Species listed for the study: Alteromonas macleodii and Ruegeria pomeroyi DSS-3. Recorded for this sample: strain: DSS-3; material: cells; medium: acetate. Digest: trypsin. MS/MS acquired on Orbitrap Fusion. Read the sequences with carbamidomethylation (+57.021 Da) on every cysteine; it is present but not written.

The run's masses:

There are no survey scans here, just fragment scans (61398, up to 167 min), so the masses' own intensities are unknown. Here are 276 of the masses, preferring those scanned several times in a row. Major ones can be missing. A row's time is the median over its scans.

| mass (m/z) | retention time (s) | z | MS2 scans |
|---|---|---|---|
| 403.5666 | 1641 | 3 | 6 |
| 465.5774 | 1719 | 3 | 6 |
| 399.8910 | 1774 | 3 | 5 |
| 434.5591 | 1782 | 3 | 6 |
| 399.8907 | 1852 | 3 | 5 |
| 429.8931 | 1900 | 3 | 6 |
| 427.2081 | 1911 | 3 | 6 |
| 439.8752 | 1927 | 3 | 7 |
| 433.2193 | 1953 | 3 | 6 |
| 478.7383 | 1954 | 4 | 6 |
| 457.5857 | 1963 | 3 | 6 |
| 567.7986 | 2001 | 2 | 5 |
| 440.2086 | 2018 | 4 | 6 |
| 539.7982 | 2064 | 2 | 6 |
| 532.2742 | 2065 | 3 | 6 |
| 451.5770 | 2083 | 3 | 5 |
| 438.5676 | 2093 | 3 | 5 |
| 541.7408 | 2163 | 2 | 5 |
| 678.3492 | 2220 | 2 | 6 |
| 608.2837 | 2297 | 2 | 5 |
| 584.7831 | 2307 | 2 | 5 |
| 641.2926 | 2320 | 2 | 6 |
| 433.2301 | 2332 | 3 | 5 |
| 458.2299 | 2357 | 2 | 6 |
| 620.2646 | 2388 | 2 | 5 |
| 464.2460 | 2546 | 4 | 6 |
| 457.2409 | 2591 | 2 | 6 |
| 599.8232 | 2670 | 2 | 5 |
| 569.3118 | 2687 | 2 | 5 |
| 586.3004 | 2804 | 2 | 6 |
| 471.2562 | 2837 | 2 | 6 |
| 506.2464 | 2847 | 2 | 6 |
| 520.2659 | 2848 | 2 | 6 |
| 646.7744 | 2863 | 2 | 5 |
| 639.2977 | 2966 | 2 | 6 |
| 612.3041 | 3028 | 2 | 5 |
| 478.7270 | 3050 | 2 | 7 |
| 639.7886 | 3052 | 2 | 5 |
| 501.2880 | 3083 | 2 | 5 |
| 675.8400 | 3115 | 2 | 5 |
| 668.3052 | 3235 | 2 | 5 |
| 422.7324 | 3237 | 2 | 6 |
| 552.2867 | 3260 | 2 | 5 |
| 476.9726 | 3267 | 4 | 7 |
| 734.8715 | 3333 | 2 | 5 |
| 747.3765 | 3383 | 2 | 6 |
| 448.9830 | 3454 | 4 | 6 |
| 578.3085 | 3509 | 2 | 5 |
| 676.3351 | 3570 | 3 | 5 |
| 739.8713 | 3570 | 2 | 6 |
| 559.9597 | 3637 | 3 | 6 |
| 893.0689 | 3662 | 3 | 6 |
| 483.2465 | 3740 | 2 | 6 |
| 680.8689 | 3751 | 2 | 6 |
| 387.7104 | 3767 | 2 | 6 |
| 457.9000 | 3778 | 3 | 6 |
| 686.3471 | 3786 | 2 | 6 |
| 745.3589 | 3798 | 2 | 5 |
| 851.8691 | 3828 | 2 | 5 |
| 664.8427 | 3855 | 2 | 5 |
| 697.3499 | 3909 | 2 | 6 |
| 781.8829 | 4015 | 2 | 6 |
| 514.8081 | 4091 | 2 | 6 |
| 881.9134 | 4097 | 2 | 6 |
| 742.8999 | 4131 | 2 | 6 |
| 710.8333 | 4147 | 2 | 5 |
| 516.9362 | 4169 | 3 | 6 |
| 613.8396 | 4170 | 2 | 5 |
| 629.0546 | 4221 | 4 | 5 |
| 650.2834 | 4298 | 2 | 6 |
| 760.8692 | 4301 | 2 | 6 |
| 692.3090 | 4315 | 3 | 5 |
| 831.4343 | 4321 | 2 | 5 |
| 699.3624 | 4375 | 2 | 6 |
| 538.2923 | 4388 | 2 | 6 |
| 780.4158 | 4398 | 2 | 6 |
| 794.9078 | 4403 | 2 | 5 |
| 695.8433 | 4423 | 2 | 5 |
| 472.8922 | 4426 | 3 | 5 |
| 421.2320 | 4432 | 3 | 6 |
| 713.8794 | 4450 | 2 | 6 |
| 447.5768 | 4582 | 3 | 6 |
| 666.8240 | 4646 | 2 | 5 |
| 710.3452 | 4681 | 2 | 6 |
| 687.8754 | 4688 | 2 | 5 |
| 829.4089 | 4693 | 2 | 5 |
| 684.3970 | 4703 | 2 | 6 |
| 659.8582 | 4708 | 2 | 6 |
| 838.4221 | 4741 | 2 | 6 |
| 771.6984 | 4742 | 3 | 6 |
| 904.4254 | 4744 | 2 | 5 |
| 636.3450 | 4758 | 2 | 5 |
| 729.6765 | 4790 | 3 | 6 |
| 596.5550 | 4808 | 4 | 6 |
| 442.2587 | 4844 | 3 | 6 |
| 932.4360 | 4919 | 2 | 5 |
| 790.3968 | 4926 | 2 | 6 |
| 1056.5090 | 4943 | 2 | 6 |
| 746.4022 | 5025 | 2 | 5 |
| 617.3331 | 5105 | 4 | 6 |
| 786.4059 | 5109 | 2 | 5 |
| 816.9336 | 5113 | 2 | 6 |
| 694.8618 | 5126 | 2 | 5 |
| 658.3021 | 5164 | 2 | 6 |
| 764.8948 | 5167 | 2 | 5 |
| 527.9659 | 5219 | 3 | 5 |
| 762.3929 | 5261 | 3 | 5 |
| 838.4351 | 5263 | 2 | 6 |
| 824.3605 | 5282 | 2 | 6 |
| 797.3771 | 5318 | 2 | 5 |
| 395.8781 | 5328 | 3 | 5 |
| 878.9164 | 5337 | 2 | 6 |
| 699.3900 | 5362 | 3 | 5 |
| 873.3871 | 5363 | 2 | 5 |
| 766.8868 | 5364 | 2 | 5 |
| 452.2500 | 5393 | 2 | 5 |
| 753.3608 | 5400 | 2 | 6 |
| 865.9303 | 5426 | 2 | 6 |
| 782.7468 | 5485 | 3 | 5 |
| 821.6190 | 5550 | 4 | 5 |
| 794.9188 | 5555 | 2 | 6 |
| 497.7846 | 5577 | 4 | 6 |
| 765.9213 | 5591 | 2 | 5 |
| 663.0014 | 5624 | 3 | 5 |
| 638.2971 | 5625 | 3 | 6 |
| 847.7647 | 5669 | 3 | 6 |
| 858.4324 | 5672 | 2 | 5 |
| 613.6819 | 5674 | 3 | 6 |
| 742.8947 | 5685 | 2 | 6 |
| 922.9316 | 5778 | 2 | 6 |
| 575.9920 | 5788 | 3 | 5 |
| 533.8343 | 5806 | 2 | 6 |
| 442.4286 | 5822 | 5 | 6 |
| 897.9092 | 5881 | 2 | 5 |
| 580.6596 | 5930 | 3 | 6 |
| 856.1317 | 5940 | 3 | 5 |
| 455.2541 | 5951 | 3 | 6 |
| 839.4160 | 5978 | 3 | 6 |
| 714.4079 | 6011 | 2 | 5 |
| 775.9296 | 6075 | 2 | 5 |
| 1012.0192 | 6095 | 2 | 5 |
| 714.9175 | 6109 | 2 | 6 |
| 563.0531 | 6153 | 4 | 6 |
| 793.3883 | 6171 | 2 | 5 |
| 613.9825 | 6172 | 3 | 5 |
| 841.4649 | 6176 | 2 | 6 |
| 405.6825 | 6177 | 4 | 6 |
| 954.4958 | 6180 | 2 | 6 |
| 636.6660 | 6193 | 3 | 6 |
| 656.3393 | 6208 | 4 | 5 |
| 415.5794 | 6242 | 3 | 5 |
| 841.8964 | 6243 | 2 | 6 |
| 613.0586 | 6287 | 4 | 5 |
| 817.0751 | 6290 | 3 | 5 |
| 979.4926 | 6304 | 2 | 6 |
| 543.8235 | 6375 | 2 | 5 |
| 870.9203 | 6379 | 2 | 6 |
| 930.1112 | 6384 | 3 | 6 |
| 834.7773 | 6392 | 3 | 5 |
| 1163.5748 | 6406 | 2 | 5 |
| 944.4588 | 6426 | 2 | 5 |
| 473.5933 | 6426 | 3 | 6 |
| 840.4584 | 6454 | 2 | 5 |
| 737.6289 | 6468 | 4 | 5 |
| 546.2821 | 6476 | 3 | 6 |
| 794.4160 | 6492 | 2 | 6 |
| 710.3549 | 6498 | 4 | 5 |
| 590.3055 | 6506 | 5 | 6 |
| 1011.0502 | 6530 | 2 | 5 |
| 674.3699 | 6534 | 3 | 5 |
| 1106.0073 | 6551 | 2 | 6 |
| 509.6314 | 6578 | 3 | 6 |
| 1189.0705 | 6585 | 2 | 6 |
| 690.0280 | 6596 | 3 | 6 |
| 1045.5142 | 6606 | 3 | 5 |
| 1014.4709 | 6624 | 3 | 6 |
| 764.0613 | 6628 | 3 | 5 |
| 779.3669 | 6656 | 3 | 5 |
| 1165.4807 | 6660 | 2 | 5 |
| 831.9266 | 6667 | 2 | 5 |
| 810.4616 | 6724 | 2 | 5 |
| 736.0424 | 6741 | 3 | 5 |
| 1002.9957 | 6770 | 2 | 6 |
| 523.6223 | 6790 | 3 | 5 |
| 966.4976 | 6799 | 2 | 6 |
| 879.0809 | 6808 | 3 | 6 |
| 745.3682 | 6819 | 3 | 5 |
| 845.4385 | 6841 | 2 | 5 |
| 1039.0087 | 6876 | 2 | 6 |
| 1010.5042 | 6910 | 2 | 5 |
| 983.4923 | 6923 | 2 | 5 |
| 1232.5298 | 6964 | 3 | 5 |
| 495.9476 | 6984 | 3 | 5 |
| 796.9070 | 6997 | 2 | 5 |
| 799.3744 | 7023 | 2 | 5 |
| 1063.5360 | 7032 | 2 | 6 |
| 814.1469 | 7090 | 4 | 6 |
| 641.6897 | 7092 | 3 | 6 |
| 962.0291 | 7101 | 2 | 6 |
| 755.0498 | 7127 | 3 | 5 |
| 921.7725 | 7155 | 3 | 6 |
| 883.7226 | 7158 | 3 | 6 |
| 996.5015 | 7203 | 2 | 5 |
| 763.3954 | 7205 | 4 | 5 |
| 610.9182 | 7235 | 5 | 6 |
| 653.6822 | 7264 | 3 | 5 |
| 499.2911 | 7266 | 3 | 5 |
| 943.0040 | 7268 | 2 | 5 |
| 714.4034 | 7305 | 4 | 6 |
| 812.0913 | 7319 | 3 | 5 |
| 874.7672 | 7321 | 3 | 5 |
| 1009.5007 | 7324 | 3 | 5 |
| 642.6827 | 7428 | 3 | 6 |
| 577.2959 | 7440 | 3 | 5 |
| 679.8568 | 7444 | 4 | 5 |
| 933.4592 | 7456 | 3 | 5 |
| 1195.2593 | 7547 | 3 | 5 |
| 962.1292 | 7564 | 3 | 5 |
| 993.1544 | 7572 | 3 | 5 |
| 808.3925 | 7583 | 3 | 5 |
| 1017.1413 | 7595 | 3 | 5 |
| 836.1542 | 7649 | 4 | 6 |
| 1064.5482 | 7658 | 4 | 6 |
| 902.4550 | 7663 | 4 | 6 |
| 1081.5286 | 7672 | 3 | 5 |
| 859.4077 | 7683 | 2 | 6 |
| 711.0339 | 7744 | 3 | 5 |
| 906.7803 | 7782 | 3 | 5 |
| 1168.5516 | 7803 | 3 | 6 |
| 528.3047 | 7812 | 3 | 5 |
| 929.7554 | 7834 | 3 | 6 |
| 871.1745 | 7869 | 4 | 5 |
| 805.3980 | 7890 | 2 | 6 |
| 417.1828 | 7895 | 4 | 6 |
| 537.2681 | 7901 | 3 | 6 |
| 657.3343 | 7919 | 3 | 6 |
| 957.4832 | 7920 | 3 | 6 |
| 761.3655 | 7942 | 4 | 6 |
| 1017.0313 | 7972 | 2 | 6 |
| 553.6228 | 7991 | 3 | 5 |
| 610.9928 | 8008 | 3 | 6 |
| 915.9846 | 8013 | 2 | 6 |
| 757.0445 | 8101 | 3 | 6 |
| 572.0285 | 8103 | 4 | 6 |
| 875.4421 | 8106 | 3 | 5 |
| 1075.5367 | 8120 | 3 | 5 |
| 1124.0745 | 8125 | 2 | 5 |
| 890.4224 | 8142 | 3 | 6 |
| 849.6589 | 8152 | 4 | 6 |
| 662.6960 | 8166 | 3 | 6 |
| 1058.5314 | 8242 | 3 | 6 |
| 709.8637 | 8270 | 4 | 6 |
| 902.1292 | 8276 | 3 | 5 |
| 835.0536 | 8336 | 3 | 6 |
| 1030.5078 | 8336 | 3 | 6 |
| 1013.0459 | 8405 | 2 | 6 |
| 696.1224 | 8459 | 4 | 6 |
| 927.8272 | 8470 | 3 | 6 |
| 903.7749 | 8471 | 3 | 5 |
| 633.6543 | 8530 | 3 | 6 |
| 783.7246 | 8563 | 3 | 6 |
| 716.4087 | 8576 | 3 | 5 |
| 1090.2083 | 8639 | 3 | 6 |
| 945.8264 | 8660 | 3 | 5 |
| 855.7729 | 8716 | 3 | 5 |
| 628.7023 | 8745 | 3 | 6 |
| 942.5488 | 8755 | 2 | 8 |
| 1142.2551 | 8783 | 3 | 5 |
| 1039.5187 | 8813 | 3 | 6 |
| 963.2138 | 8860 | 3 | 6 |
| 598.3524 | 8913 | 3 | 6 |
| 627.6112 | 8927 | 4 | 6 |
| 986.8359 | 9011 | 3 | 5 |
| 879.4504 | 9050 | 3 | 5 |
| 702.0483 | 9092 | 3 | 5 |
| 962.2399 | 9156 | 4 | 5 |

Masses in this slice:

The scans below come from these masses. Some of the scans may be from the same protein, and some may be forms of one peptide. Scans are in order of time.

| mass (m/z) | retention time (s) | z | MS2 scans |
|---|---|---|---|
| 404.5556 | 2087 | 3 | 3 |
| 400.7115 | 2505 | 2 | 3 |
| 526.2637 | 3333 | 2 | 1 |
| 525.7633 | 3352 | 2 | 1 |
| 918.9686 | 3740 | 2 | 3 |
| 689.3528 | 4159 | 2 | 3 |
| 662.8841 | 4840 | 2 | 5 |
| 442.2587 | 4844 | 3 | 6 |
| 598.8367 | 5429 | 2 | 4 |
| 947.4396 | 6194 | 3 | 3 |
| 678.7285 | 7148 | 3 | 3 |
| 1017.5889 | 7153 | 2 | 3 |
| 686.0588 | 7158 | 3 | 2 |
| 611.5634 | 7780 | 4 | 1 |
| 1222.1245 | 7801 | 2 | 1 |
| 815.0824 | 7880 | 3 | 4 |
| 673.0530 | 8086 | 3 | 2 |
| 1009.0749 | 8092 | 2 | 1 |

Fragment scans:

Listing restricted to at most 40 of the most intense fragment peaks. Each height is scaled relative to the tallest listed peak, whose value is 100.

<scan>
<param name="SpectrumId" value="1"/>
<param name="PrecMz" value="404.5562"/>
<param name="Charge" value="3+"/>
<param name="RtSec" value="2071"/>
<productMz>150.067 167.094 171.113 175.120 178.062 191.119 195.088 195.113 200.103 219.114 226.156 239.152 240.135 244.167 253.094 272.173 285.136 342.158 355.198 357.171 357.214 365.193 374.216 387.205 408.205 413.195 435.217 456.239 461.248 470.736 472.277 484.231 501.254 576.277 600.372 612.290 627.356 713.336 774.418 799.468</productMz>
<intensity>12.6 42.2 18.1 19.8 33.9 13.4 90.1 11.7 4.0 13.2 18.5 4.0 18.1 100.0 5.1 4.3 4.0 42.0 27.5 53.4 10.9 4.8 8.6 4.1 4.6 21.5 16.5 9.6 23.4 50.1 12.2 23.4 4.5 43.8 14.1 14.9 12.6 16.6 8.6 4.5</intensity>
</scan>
Fragment ions:
244.17: y2
472.28: y4
600.37: y5
799.47: y7
195.09: b2
342.16: b3
413.20: b4
484.23: b5
612.29: b6
226.16: y2-H2O
355.20: y3-H2O
167.09: a2
456.24: a5
191.12: internal FA-CO
200.10: internal AQ
219.11: internal FA
285.14: internal HF
357.21: internal KVE
Candidates:
1. GHFAAQKVEPK (confidence 0.99)

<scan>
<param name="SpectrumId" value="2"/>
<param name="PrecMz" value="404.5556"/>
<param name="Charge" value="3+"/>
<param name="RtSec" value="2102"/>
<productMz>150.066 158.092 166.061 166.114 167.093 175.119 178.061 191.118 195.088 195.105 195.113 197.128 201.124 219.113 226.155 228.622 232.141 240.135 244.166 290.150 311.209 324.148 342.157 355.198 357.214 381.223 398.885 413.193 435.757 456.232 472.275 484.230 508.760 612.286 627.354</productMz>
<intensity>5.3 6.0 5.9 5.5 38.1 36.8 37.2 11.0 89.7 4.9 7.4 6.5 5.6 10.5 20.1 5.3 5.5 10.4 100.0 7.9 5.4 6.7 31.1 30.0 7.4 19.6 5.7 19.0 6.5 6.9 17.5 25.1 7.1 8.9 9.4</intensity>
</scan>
The same precursor as scan 1. The peaks in common include scan 1's b2, b3, b4, b5, b6, y2 and y4.
Fragment ions:
244.17: y2
472.28: y4
435.76: y8++
195.09: b2
342.16: b3
413.19: b4
484.23: b5
612.29: b6
226.16: y2-H2O
355.20: y3-H2O
324.15: b3-H2O
167.09: a2
398.89: precursor-NH3+++
191.12: internal FA-CO
219.11: internal FA
290.15: internal FAA
357.21: internal KVE
Candidates:
1. GHFAAQKVEPK (confidence 0.99)

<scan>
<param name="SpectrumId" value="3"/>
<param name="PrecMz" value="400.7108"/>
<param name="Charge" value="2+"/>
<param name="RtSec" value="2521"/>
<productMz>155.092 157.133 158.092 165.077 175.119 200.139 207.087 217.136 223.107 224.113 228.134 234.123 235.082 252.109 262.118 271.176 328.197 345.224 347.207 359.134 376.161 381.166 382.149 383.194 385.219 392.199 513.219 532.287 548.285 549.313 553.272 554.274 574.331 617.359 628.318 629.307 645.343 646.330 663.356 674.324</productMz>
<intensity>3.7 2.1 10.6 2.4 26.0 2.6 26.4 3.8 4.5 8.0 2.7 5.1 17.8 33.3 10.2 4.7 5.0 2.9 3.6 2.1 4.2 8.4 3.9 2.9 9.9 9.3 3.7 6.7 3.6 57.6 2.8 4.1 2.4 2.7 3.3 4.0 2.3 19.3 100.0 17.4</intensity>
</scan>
Fragment ions:
175.12: y1
345.22: y3
549.31: y5
663.36: y6
252.11: b2
513.22: b5
158.09: y1-NH3
271.18: y2-NH3
328.20: y3-NH3
385.22: y4-NH3
532.29: y5-NH3
646.33: y6-NH3
235.08: b2-NH3
381.17: b3-H2O
382.15: b3-NH3
224.11: a2
392.20: precursor-NH3++
228.13: internal GGL
234.12: internal NF-CO
262.12: internal NF
376.16: internal NFGG
Candidates:
1. HNFGGLR (confidence 0.99)

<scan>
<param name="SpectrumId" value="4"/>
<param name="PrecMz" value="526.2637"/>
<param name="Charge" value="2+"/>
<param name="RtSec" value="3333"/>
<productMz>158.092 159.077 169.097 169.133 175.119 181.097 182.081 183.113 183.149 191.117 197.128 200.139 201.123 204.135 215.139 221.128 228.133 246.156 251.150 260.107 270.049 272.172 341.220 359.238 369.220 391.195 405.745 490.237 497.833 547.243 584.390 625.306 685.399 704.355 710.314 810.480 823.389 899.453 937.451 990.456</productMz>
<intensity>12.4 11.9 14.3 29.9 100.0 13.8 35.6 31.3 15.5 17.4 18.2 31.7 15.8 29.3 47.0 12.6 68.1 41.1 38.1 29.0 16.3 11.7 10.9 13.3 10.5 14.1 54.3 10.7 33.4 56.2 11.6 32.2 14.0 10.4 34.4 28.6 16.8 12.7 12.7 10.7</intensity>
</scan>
Fragment ions:
204.14: y2
547.24: y6
710.31: y7
823.39: y8
937.45: y9
228.13: b2
341.22: b3
200.14: a2
Candidates:
1. INLYGGNDGK via the M+1 peak (confidence 0.99)

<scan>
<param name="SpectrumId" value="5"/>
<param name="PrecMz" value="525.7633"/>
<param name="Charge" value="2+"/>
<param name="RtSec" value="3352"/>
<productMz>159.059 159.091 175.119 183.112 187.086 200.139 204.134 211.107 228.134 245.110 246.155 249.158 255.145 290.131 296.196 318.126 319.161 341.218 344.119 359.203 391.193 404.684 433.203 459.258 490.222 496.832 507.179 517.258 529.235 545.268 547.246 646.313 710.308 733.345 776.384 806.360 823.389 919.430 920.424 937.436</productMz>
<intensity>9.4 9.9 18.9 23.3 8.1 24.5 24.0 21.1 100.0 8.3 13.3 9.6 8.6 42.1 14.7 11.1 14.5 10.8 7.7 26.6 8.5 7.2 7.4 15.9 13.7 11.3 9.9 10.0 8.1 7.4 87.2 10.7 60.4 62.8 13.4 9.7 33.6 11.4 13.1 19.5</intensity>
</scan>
Fragment ions:
204.13: y2
319.16: y3
433.20: y4
490.22: y5
547.25: y6
710.31: y7
823.39: y8
937.44: y9
228.13: b2
341.22: b3
529.24: y6-H2O
806.36: y8-NH3
919.43: y9-H2O
211.11: b2-NH3
200.14: a2
344.12: internal GGND
Candidates:
1. INLYGGNDGK (confidence 0.99)
Looks chimeric with: MWSTADSPR, 2+, precursor 525.74. Ions: y1 175.12, b2 318.13, y3 359.20, y5 545.27, y6 646.31, y7 733.35

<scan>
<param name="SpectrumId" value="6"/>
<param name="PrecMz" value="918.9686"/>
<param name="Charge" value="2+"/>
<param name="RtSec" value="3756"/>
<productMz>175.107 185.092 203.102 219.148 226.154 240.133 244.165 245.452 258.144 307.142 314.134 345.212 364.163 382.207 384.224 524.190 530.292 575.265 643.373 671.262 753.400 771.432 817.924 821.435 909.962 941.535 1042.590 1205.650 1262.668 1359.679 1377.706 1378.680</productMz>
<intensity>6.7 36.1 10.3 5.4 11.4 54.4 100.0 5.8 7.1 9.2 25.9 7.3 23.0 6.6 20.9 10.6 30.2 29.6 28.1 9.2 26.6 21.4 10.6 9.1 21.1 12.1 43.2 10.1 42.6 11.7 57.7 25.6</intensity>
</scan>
Fragment ions:
244.17: y2
345.21: y3
530.29: y6
643.37: y7
771.43: y8
941.54: y10
1042.59: y11
1205.65: y12
1262.67: y13
1377.71: y14
753.40: y15++
817.92: y16++
203.10: b2
575.27: b5
226.15: y2-H2O
384.22: y4-H2O
1359.68: y14-H2O
185.09: b2-H2O
314.13: b3-H2O
175.11: a2
909.96: precursor-H2O++
240.13: internal EK-H2O
258.14: internal EK
Candidates:
1. TTEKDGYTAVQLGAGTPK (confidence 0.99)

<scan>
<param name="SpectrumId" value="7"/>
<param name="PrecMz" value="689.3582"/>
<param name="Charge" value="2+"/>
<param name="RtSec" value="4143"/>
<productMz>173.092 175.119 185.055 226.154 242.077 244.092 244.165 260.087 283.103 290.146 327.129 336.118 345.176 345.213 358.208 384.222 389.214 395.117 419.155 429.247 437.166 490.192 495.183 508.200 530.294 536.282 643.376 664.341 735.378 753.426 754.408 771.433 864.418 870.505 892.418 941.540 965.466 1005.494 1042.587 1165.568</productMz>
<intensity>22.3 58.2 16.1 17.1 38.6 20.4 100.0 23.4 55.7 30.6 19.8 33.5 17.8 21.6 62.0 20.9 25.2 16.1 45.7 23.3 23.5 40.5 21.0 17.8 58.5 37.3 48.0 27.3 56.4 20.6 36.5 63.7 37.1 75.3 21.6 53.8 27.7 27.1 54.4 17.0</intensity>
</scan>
Relative to scan 6, the neutral mass is about 459.22 Da lighter. Shared peaks include that scan's y2, y3, y6, y7, y8, y10 and y11.
Fragment ions:
244.17: y2
345.21: y3
530.29: y6
643.38: y7
771.43: y8
870.51: y9
941.54: y10
1042.59: y11
336.12: b3
437.17: b4
508.20: b5
226.15: y2-H2O
384.22: y4-H2O
753.43: y8-H2O
754.41: y8-NH3
419.16: b4-H2O
490.19: b5-H2O
173.09: internal TA
Candidates:
1. DGYTAVQLGAGTPK (confidence 0.90)
Looks chimeric with: DSGILNEGYAPNK, 2+, precursor 689.33. Ions: b3 260.09, y3 358.21, y4 429.25, y8 892.42, y9 1005.49

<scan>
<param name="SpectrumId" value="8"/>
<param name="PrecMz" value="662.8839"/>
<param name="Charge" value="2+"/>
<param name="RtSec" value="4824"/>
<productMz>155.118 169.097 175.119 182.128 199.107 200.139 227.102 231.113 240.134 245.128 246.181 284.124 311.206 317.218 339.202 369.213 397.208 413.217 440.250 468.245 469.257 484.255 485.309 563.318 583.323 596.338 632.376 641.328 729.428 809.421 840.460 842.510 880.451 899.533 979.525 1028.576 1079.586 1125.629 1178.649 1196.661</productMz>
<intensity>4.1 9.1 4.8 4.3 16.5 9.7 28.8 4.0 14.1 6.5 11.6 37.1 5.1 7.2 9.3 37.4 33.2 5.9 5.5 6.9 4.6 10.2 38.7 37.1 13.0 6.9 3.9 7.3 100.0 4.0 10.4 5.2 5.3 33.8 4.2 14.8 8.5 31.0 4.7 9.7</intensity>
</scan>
Fragment ions:
246.18: y2
317.22: y3
485.31: y5
632.38: y6
729.43: y7
842.51: y8
899.53: y9
1028.58: y10
1125.63: y11
563.32: y11++
1196.66: y12
200.14: b2
596.34: b6
840.46: b8
469.26: b9++
1079.59: b11
1178.65: b12
182.13: b2-H2O
169.10: internal AP
199.11: internal PE-CO
227.10: internal PE
240.13: internal PAA
245.13: internal PF
284.12: internal PEG
339.20: internal PAAV
397.21: internal PEGL
413.22: internal PFPA
484.26: internal PFPAA
583.32: internal PFPAAV
641.33: internal PEGLPF
Candidates:
1. KAPEGLPFPAAVK (confidence 0.99)

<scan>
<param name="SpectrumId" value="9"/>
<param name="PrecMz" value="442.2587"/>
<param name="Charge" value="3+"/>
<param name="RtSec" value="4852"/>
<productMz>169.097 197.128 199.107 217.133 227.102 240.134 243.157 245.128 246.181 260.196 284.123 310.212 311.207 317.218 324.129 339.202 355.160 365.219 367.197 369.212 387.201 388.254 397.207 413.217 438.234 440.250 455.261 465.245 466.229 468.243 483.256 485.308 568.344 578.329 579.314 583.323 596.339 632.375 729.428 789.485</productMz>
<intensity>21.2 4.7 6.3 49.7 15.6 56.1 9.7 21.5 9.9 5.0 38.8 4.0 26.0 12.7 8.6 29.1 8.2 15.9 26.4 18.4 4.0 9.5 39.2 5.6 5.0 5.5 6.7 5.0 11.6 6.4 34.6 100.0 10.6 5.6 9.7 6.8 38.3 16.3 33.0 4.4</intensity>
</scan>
Same neutral mass as scan 8, at another charge and at about the same time. Shared peaks include that scan's b6, y2, y3, y5, y6 and y7.
Fragment ions:
246.18: y2
317.22: y3
388.25: y4
485.31: y5
243.16: y5++
632.38: y6
729.43: y7
365.22: y7++
483.26: b5
596.34: b6
465.25: b5-H2O
466.23: b5-NH3
578.33: b6-H2O
579.31: b6-NH3
455.26: a5
568.34: a6
169.10: internal AP
199.11: internal PE-CO
217.13: internal PF-CO
227.10: internal PE
240.13: internal PAA
245.13: internal PF
284.12: internal PEG
339.20: internal PAAV
355.16: internal APEG
387.20: internal FPAA
397.21: internal PEGL
413.22: internal PFPA
583.32: internal PFPAAV
Candidates:
1. KAPEGLPFPAAVK (confidence 0.99)

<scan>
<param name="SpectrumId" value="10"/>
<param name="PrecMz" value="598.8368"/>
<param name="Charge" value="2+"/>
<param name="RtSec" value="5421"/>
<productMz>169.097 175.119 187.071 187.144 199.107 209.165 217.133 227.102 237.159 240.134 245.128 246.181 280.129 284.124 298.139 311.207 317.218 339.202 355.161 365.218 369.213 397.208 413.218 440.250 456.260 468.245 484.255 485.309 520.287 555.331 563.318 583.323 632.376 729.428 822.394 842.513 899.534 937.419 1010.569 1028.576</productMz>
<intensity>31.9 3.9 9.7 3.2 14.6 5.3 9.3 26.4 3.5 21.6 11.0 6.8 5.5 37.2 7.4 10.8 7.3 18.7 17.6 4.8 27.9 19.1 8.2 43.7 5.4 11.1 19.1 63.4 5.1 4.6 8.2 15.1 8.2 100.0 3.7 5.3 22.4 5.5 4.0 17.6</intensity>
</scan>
Compared with scan 8, the neutral mass is about 128.09 Da lighter. Recurring here: scan 8's y3, y5, y6, y7, y8, y9, y10 and y11++. Shifted by that mass: scan 8's b6 to 468.25 (b5 here).
Fragment ions:
246.18: y2
317.22: y3
485.31: y5
632.38: y6
729.43: y7
365.22: y7++
842.51: y8
899.53: y9
1028.58: y10
563.32: y11++
169.10: b2
298.14: b3
355.16: b4
468.25: b5
1010.57: y10-H2O
280.13: b3-H2O
440.25: a5
187.07: internal EG
199.11: internal PE-CO
217.13: internal PF-CO
227.10: internal PE
240.13: internal PAA
245.13: internal PF
284.12: internal PEG
339.20: internal PAAV
397.21: internal PEGL
413.22: internal PFPA
484.26: internal PFPAA
583.32: internal PFPAAV
Candidates:
1. APEGLPFPAAVK (confidence 0.99)

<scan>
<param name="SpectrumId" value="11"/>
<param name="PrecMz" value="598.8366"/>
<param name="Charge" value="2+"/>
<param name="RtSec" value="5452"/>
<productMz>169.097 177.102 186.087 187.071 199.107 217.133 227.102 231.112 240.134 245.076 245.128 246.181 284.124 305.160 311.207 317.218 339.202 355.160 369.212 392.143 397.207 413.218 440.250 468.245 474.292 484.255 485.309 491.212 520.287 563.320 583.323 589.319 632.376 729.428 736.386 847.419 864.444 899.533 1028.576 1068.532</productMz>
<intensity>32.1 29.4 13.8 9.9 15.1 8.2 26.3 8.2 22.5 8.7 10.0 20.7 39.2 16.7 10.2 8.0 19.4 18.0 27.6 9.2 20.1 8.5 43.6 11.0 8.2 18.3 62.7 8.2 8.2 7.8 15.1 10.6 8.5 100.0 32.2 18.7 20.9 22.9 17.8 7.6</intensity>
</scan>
Same precursor as scan 10. The peaks in common include that scan's y2, y3, y5, y6, y7, y9, y10 and y11++.
Fragment ions:
246.18: y2
317.22: y3
485.31: y5
632.38: y6
729.43: y7
899.53: y9
1028.58: y10
563.32: y11++
169.10: b2
355.16: b4
468.25: b5
440.25: a5
240.13: internal PAA
284.12: internal PEG
339.20: internal PAAV
397.21: internal PEGL
413.22: internal PFPA
484.26: internal PFPAA
583.32: internal PFPAAV
Candidates:
1. APEGLPFPAAVK (confidence 0.99)
Looks chimeric with: GAGFQFDEVVK, 2+, precursor 598.80. Ions: b3 186.09, y4 474.29, y5 589.32, y6 736.39, y7 864.44, y9 1068.53

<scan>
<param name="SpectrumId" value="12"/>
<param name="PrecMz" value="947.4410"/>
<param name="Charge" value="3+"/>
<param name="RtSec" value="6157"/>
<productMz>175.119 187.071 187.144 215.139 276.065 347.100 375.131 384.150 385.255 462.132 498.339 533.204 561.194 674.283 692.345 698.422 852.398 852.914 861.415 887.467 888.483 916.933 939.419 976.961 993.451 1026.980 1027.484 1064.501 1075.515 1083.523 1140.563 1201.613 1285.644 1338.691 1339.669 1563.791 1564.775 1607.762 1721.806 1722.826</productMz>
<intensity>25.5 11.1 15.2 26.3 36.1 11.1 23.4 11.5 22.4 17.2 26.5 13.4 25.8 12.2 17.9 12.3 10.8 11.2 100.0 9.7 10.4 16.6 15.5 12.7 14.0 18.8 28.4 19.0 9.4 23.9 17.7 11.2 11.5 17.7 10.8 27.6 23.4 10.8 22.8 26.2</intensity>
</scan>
Fragment ions:
175.12: y1
385.26: y3
498.34: y4
698.42: y6
1201.61: y10
1338.69: y11
1721.81: y16
861.42: y16++
1026.98: y19++
1083.52: y20++
187.07: b2
347.10: b3
462.13: b4
561.19: b5
674.28: b6
1607.76: y15-NH3
852.40: y16-H2O++
852.91: y16-NH3++
916.93: y17-H2O++
533.20: a5
187.14: internal LT-CO
215.14: internal LT
276.07: internal CD
375.13: internal CDV
384.15: internal PGGGD
1027.48: y19++ isotope
Candidates:
1. GECDVILTTEPGGGDHCETIAELPLR via the M+1 peak (confidence 0.99)

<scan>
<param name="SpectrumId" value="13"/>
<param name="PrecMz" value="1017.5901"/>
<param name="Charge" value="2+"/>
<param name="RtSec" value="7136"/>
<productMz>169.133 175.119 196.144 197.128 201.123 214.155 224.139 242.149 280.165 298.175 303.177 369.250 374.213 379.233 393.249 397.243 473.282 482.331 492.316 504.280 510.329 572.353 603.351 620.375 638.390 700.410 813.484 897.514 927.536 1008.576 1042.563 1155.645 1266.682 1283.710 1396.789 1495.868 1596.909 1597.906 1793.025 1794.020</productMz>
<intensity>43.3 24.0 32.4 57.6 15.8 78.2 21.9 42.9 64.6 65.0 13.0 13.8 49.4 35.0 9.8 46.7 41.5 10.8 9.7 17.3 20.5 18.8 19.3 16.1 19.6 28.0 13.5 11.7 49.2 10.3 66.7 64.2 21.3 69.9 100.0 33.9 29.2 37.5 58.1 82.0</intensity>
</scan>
Fragment ions:
175.12: y1
303.18: y2
374.21: y3
473.28: y4
572.35: y5
700.41: y6
927.54: y8
1042.56: y9
1155.65: y10
1283.71: y11
1396.79: y12
1495.87: y13
1596.91: y14
1793.03: y16
242.15: b2
638.39: b6
1266.68: y11-NH3
224.14: b2-H2O
620.38: b6-H2O
214.16: a2
1008.58: precursor-H2O++
169.13: internal PV-CO
197.13: internal PV
201.12: internal VT
280.17: internal PVT-H2O
298.18: internal PVT
397.24: internal PVTV
510.33: internal PVTVL
1597.91: y14 isotope
1794.02: y16 isotope
Candidates:
1. QIPVTVLQLDNLQVVAQR (confidence 0.99)

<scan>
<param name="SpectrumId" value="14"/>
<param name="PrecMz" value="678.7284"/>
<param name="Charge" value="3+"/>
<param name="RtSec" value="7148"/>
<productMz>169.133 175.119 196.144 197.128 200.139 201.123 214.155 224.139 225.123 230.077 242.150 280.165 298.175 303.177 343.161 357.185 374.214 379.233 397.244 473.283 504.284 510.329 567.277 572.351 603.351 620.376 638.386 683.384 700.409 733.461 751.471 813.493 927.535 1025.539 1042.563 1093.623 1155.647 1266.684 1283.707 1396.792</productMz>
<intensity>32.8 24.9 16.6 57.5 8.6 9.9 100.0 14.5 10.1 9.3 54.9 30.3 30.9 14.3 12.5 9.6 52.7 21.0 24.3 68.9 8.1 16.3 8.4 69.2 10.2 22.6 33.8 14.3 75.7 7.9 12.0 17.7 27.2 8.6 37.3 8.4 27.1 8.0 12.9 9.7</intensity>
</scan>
The same neutral mass as scan 13, in a different charge state and at about the same time. Recurring here: scan 13's y4, y5, y6, y8, y9, y10, y11 and y12.
Fragment ions:
175.12: y1
303.18: y2
374.21: y3
473.28: y4
572.35: y5
700.41: y6
813.49: y7
927.54: y8
1042.56: y9
1155.65: y10
1283.71: y11
1396.79: y12
242.15: b2
638.39: b6
751.47: b7
357.19: y3-NH3
683.38: y6-NH3
1025.54: y9-NH3
1266.68: y11-NH3
224.14: b2-H2O
225.12: b2-NH3
620.38: b6-H2O
733.46: b7-H2O
214.16: a2
169.13: internal PV-CO
197.13: internal PV
201.12: internal VT
230.08: internal DN
280.17: internal PVT-H2O
298.18: internal PVT
343.16: internal LDN
397.24: internal PVTV
510.33: internal PVTVL
Candidates:
1. QIPVTVLQLDNLQVVAQR (confidence 0.99)

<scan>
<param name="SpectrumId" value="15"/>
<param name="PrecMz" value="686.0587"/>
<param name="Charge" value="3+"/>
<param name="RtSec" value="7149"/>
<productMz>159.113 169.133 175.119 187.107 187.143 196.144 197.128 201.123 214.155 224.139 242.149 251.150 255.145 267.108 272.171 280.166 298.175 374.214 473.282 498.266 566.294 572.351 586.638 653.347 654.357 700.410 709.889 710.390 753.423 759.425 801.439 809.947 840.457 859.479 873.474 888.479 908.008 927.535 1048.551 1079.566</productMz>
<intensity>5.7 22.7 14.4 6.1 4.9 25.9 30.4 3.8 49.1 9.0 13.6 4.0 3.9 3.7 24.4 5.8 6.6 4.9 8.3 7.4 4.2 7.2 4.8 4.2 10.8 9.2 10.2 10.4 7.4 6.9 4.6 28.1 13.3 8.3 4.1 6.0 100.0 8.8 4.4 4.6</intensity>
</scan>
Against scan 13, this peptide measures about 21.99 Da heavier. Shared peaks include scan 13's b2, y1, y3, y4, y5, y6 and y8.
Fragment ions:
175.12: y1
374.21: y3
473.28: y4
572.35: y5
700.41: y6
927.54: y8
653.35: y11++
709.89: y12++
759.43: y13++
809.95: y14++
859.48: y15++
908.01: y16++
242.15: b2
801.44: y14-NH3++
224.14: b2-H2O
214.16: a2
169.13: internal PV-CO
197.13: internal PV
201.12: internal VT
280.17: internal PVT-H2O
298.18: internal PVT
710.39: y12++ isotope
Candidates:
1. QIPVTVLQLDNLQVVAQR, carrying a sodium ion in place of a proton (+21.982 Da) at an undetermined site (confidence 0.90)

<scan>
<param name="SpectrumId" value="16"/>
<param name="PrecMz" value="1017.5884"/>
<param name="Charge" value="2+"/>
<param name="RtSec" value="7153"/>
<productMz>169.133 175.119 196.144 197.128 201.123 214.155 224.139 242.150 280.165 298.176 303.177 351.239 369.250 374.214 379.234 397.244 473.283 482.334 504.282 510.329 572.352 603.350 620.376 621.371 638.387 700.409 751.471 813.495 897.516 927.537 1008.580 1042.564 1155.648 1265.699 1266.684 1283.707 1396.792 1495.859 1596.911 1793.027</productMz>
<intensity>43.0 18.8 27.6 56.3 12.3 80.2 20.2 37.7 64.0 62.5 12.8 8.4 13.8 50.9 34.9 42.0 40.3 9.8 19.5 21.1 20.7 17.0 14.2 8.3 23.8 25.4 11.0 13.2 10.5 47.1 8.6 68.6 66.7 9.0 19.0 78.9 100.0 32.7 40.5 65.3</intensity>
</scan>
The same neutral mass as scan 14, at another charge and at about the same time. Shared peaks include that scan's y5, y6, y7, y8, y9, y10, y11 and y12.
Fragment ions:
175.12: y1
303.18: y2
374.21: y3
473.28: y4
572.35: y5
700.41: y6
813.50: y7
927.54: y8
1042.56: y9
1155.65: y10
1283.71: y11
1396.79: y12
1495.86: y13
1596.91: y14
1793.03: y16
242.15: b2
638.39: b6
751.47: b7
1265.70: y11-H2O
1266.68: y11-NH3
224.14: b2-H2O
620.38: b6-H2O
214.16: a2
1008.58: precursor-H2O++
169.13: internal PV-CO
197.13: internal PV
201.12: internal VT
280.17: internal PVT-H2O
298.18: internal PVT
397.24: internal PVTV
510.33: internal PVTVL
Candidates:
1. QIPVTVLQLDNLQVVAQR (confidence 0.99)

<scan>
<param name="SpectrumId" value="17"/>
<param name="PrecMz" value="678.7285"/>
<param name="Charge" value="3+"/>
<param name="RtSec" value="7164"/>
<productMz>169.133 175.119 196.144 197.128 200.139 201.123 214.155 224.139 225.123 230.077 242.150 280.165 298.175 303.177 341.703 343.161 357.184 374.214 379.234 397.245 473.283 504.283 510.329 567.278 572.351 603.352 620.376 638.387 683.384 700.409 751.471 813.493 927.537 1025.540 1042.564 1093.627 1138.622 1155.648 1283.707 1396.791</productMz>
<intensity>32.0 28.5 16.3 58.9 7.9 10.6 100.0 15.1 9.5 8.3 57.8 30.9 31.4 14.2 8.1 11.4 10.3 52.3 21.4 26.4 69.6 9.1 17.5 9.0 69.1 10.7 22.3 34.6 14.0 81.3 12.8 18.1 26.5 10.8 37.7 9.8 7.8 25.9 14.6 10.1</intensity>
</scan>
The same precursor as scan 14 and at about the same time. Recurring here: that scan's y5, y6, y7, y8, y9, y10, y11 and y12.
Fragment ions:
175.12: y1
303.18: y2
374.21: y3
473.28: y4
572.35: y5
700.41: y6
813.49: y7
927.54: y8
1042.56: y9
1155.65: y10
1283.71: y11
1396.79: y12
242.15: b2
638.39: b6
751.47: b7
357.18: y3-NH3
683.38: y6-NH3
1025.54: y9-NH3
1138.62: y10-NH3
224.14: b2-H2O
225.12: b2-NH3
620.38: b6-H2O
214.16: a2
169.13: internal PV-CO
197.13: internal PV
201.12: internal VT
230.08: internal DN
280.17: internal PVT-H2O
298.18: internal PVT
343.16: internal LDN
397.25: internal PVTV
510.33: internal PVTVL
Candidates:
1. QIPVTVLQLDNLQVVAQR (confidence 0.99)

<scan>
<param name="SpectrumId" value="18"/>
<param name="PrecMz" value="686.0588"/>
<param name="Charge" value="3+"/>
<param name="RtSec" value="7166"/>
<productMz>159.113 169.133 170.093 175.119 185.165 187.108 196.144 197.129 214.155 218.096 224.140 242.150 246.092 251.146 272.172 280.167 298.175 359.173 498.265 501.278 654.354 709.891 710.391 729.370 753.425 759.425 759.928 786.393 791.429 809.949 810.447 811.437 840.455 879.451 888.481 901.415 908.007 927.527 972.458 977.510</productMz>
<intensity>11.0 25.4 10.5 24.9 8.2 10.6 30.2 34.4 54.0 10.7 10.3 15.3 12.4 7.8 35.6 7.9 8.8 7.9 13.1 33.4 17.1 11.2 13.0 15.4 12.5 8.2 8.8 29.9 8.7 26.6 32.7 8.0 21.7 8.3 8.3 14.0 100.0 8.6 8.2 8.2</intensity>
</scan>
Fragment ions:
175.12: y1
709.89: y12++
759.43: y13++
809.95: y14++
908.01: y16++
242.15: b2
224.14: b2-H2O
214.16: a2
280.17: internal PVT-H2O
298.18: internal PVT
710.39: y12++ isotope
759.93: y13++ isotope
810.45: y14++ isotope
Candidates:
1. QIPVTVLQLDNLQVVAQR plus a sodium ion in place of a proton (+21.982 Da), site not determined (confidence 0.40)
2. other (confidence 0.60)

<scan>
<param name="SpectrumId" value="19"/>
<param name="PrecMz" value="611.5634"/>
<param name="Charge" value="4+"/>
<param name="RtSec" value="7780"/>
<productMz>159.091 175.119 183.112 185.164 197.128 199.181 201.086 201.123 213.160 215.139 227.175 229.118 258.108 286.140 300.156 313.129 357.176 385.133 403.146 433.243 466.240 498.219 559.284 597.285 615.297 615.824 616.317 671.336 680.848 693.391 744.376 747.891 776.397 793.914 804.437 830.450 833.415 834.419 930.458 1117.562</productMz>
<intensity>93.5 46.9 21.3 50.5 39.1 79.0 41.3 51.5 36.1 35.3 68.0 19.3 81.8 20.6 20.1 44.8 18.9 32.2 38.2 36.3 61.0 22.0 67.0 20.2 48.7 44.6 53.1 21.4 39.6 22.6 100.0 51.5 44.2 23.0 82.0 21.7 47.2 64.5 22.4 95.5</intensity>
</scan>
Fragment ions:
433.24: y4
693.39: y6
830.45: y7
1117.56: y10
559.28: y10++
615.82: y11++
744.38: y14++
793.91: y15++
615.30: b6
671.34: y12-H2O++
597.29: b6-H2O
258.11: internal GAE
286.14: internal EVG
300.16: internal DAL
357.18: internal EVGA
403.15: internal SEDA
Candidates:
1. VSEDALIEVGAEISAEHFLTGQK (confidence 0.90)

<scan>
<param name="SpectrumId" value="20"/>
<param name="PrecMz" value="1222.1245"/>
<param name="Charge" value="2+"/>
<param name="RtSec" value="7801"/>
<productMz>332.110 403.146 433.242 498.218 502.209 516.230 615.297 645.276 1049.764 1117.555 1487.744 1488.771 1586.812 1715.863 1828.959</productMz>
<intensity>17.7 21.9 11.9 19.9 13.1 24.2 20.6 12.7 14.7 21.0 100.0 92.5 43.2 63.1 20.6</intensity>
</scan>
Same neutral mass as scan 19, at another charge and at about the same time. Shared peaks include that scan's b6, y4 and y10.
Fragment ions:
433.24: y4
1117.56: y10
1487.74: y14
1586.81: y15
1715.86: y16
1828.96: y17
502.21: b5
615.30: b6
332.11: internal SED
403.15: internal SEDA
Candidates:
1. VSEDALIEVGAEISAEHFLTGQK (confidence 0.90)

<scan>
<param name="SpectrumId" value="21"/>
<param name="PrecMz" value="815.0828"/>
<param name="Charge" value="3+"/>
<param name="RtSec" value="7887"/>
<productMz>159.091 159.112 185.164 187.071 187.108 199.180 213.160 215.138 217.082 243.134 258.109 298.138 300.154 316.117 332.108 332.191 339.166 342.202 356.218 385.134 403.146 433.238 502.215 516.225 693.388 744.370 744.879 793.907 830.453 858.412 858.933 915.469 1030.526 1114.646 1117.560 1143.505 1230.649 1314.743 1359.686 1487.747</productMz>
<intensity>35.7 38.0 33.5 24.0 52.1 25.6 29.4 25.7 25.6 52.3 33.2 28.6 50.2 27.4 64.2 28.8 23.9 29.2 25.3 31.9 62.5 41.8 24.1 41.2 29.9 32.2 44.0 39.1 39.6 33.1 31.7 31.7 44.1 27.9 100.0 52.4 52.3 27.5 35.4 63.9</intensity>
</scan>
The same neutral mass as scan 19, in a different charge state, but 2 min later. The peaks in common include scan 19's y4, y6, y7, y10, y14++ and y15++.
Fragment ions:
332.19: y3
433.24: y4
693.39: y6
830.45: y7
1030.53: y9
1117.56: y10
1230.65: y11
1359.69: y12
1487.75: y14
744.37: y14++
793.91: y15++
187.11: b2
502.22: b5
298.14: b3-H2O
159.11: a2
187.07: internal DA
215.14: internal LT
217.08: internal SE
243.13: internal IE
258.11: internal GAE
300.15: internal DAL
332.11: internal SED
342.20: internal IEV
356.22: internal LIE
403.15: internal SEDA
Candidates:
1. VSEDALIEVGAEISAEHFLTGQK (confidence 0.99)

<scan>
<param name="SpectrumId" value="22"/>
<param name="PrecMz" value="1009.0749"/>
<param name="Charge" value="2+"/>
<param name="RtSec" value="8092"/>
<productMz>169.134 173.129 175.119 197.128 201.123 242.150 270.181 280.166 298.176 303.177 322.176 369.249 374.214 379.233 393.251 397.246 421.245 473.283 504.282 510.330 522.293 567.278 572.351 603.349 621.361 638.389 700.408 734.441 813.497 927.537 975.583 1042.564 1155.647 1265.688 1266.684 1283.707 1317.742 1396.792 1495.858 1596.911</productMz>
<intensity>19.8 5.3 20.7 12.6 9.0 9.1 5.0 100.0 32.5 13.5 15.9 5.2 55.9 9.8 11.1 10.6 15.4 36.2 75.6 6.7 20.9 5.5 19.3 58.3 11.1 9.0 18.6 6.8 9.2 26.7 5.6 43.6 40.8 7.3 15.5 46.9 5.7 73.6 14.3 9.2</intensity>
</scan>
Against scan 16, the neutral mass is about 17.03 Da lighter. Recurring here: that scan's y7, y8, y9, y10, y11, y12, y13 and y14. Shifted by that mass: that scan's b6 to 621.36, b7 to 734.44.
Fragment ions:
175.12: y1
303.18: y2
374.21: y3
473.28: y4
572.35: y5
700.41: y6
813.50: y7
927.54: y8
1042.56: y9
1155.65: y10
1283.71: y11
1396.79: y12
1495.86: y13
1596.91: y14
322.18: b3
421.25: b4
522.29: b5
621.36: b6
734.44: b7
975.58: b9
1317.74: b12
1265.69: y11-H2O
1266.68: y11-NH3
504.28: b5-H2O
603.35: b6-H2O
197.13: a2
393.25: a4
173.13: internal VT-CO
201.12: internal VT
242.15: internal LQ
270.18: internal VVA
280.17: internal PVT-H2O
298.18: internal PVT
397.25: internal PVTV
510.33: internal PVTVL
638.39: internal PVTVLQ
Candidates:
1. (pyro)-QIPVTVLQLDNLQVVAQR (confidence 0.99)

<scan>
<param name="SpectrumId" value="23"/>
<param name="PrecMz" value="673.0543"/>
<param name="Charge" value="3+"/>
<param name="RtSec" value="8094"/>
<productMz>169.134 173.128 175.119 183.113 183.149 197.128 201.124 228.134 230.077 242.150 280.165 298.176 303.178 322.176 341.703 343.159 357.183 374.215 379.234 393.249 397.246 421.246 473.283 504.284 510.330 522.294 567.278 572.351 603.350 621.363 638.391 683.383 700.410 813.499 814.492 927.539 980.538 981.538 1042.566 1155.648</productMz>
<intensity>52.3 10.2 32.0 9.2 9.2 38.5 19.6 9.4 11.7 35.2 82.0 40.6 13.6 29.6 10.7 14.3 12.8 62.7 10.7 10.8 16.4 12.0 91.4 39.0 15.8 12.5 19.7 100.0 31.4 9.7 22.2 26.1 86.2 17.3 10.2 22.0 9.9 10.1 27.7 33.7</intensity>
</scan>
Same neutral mass as scan 22, at another charge and at about the same time. Shared peaks include scan 22's y3, y4, y5, y6, y7, y8, y9 and y10.
Fragment ions:
175.12: y1
303.18: y2
374.22: y3
473.28: y4
572.35: y5
700.41: y6
813.50: y7
927.54: y8
1042.57: y9
1155.65: y10
322.18: b3
421.25: b4
522.29: b5
621.36: b6
683.38: y6-NH3
504.28: b5-H2O
603.35: b6-H2O
197.13: a2
393.25: a4
173.13: internal VT-CO
183.11: internal VT-H2O
201.12: internal VT
228.13: internal NL
230.08: internal DN
242.15: internal LQ
280.17: internal PVT-H2O
298.18: internal PVT
343.16: internal LDN
397.25: internal PVTV
510.33: internal PVTVL
638.39: internal PVTVLQ
Candidates:
1. (pyro)-QIPVTVLQLDNLQVVAQR (confidence 0.99)

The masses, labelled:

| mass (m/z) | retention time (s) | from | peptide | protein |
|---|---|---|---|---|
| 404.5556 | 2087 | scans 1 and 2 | GHFAAQKVEPK | rplC |
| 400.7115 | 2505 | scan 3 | HNFGGLR | rplC |
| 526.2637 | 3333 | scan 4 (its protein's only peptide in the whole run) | INLYGGNDGK via the M+1 peak | Transcriptional regulator, LysR family (Q5LP87) (rests on one peptide) |
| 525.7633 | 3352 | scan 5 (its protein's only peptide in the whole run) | INLYGGNDGK | Transcriptional regulator, LysR family (Q5LP87) (rests on one peptide) |
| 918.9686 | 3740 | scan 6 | TTEKDGYTAVQLGAGTPK | rplC |
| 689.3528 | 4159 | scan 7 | DGYTAVQLGAGTPK | rplC |
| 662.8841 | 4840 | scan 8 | KAPEGLPFPAAVK | rplC |
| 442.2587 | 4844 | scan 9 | KAPEGLPFPAAVK | rplC |
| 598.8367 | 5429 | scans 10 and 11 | APEGLPFPAAVK | rplC |
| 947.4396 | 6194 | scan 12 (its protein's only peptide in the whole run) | GECDVILTTEPGGGDHCETIAELPLR via the M+1 peak | Transcriptional regulator, LysR family (Q5LP87) (rests on one peptide) |
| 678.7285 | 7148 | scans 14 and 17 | QIPVTVLQLDNLQVVAQR | rplC |
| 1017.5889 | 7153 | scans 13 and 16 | QIPVTVLQLDNLQVVAQR | rplC |
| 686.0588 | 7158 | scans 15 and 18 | QIPVTVLQLDNLQVVAQR + a sodium ion in place of a proton (+21.982 Da) (site open) | rplC |
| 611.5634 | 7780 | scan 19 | VSEDALIEVGAEISAEHFLTGQK | rplC |
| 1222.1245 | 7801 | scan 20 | VSEDALIEVGAEISAEHFLTGQK | rplC |
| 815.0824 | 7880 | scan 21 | VSEDALIEVGAEISAEHFLTGQK | rplC |
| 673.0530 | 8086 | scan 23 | (pyro)-QIPVTVLQLDNLQVVAQR | rplC |
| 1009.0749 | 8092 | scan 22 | (pyro)-QIPVTVLQLDNLQVVAQR | rplC |

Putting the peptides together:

- Scans 1, 2, 3, 6, 7, 8, 9, 10, 11, 13, 14, 15, 16, 17, 19, 20, 21, 22 and 23: 8 peptides of Large ribosomal subunit protein uL3 (rplC, Q5LLU6). These scans cover residues 22-57, 67-77, 85-107, 126-132 and 211-223 of its 241 residues. Scan 18 may belong here too.
- Scans 4, 5 and 12: 2 peptides of Transcriptional regulator, LysR family (SPO2961, Q5LP87). These scans cover residues 141-166 and 256-265 of its 292 residues.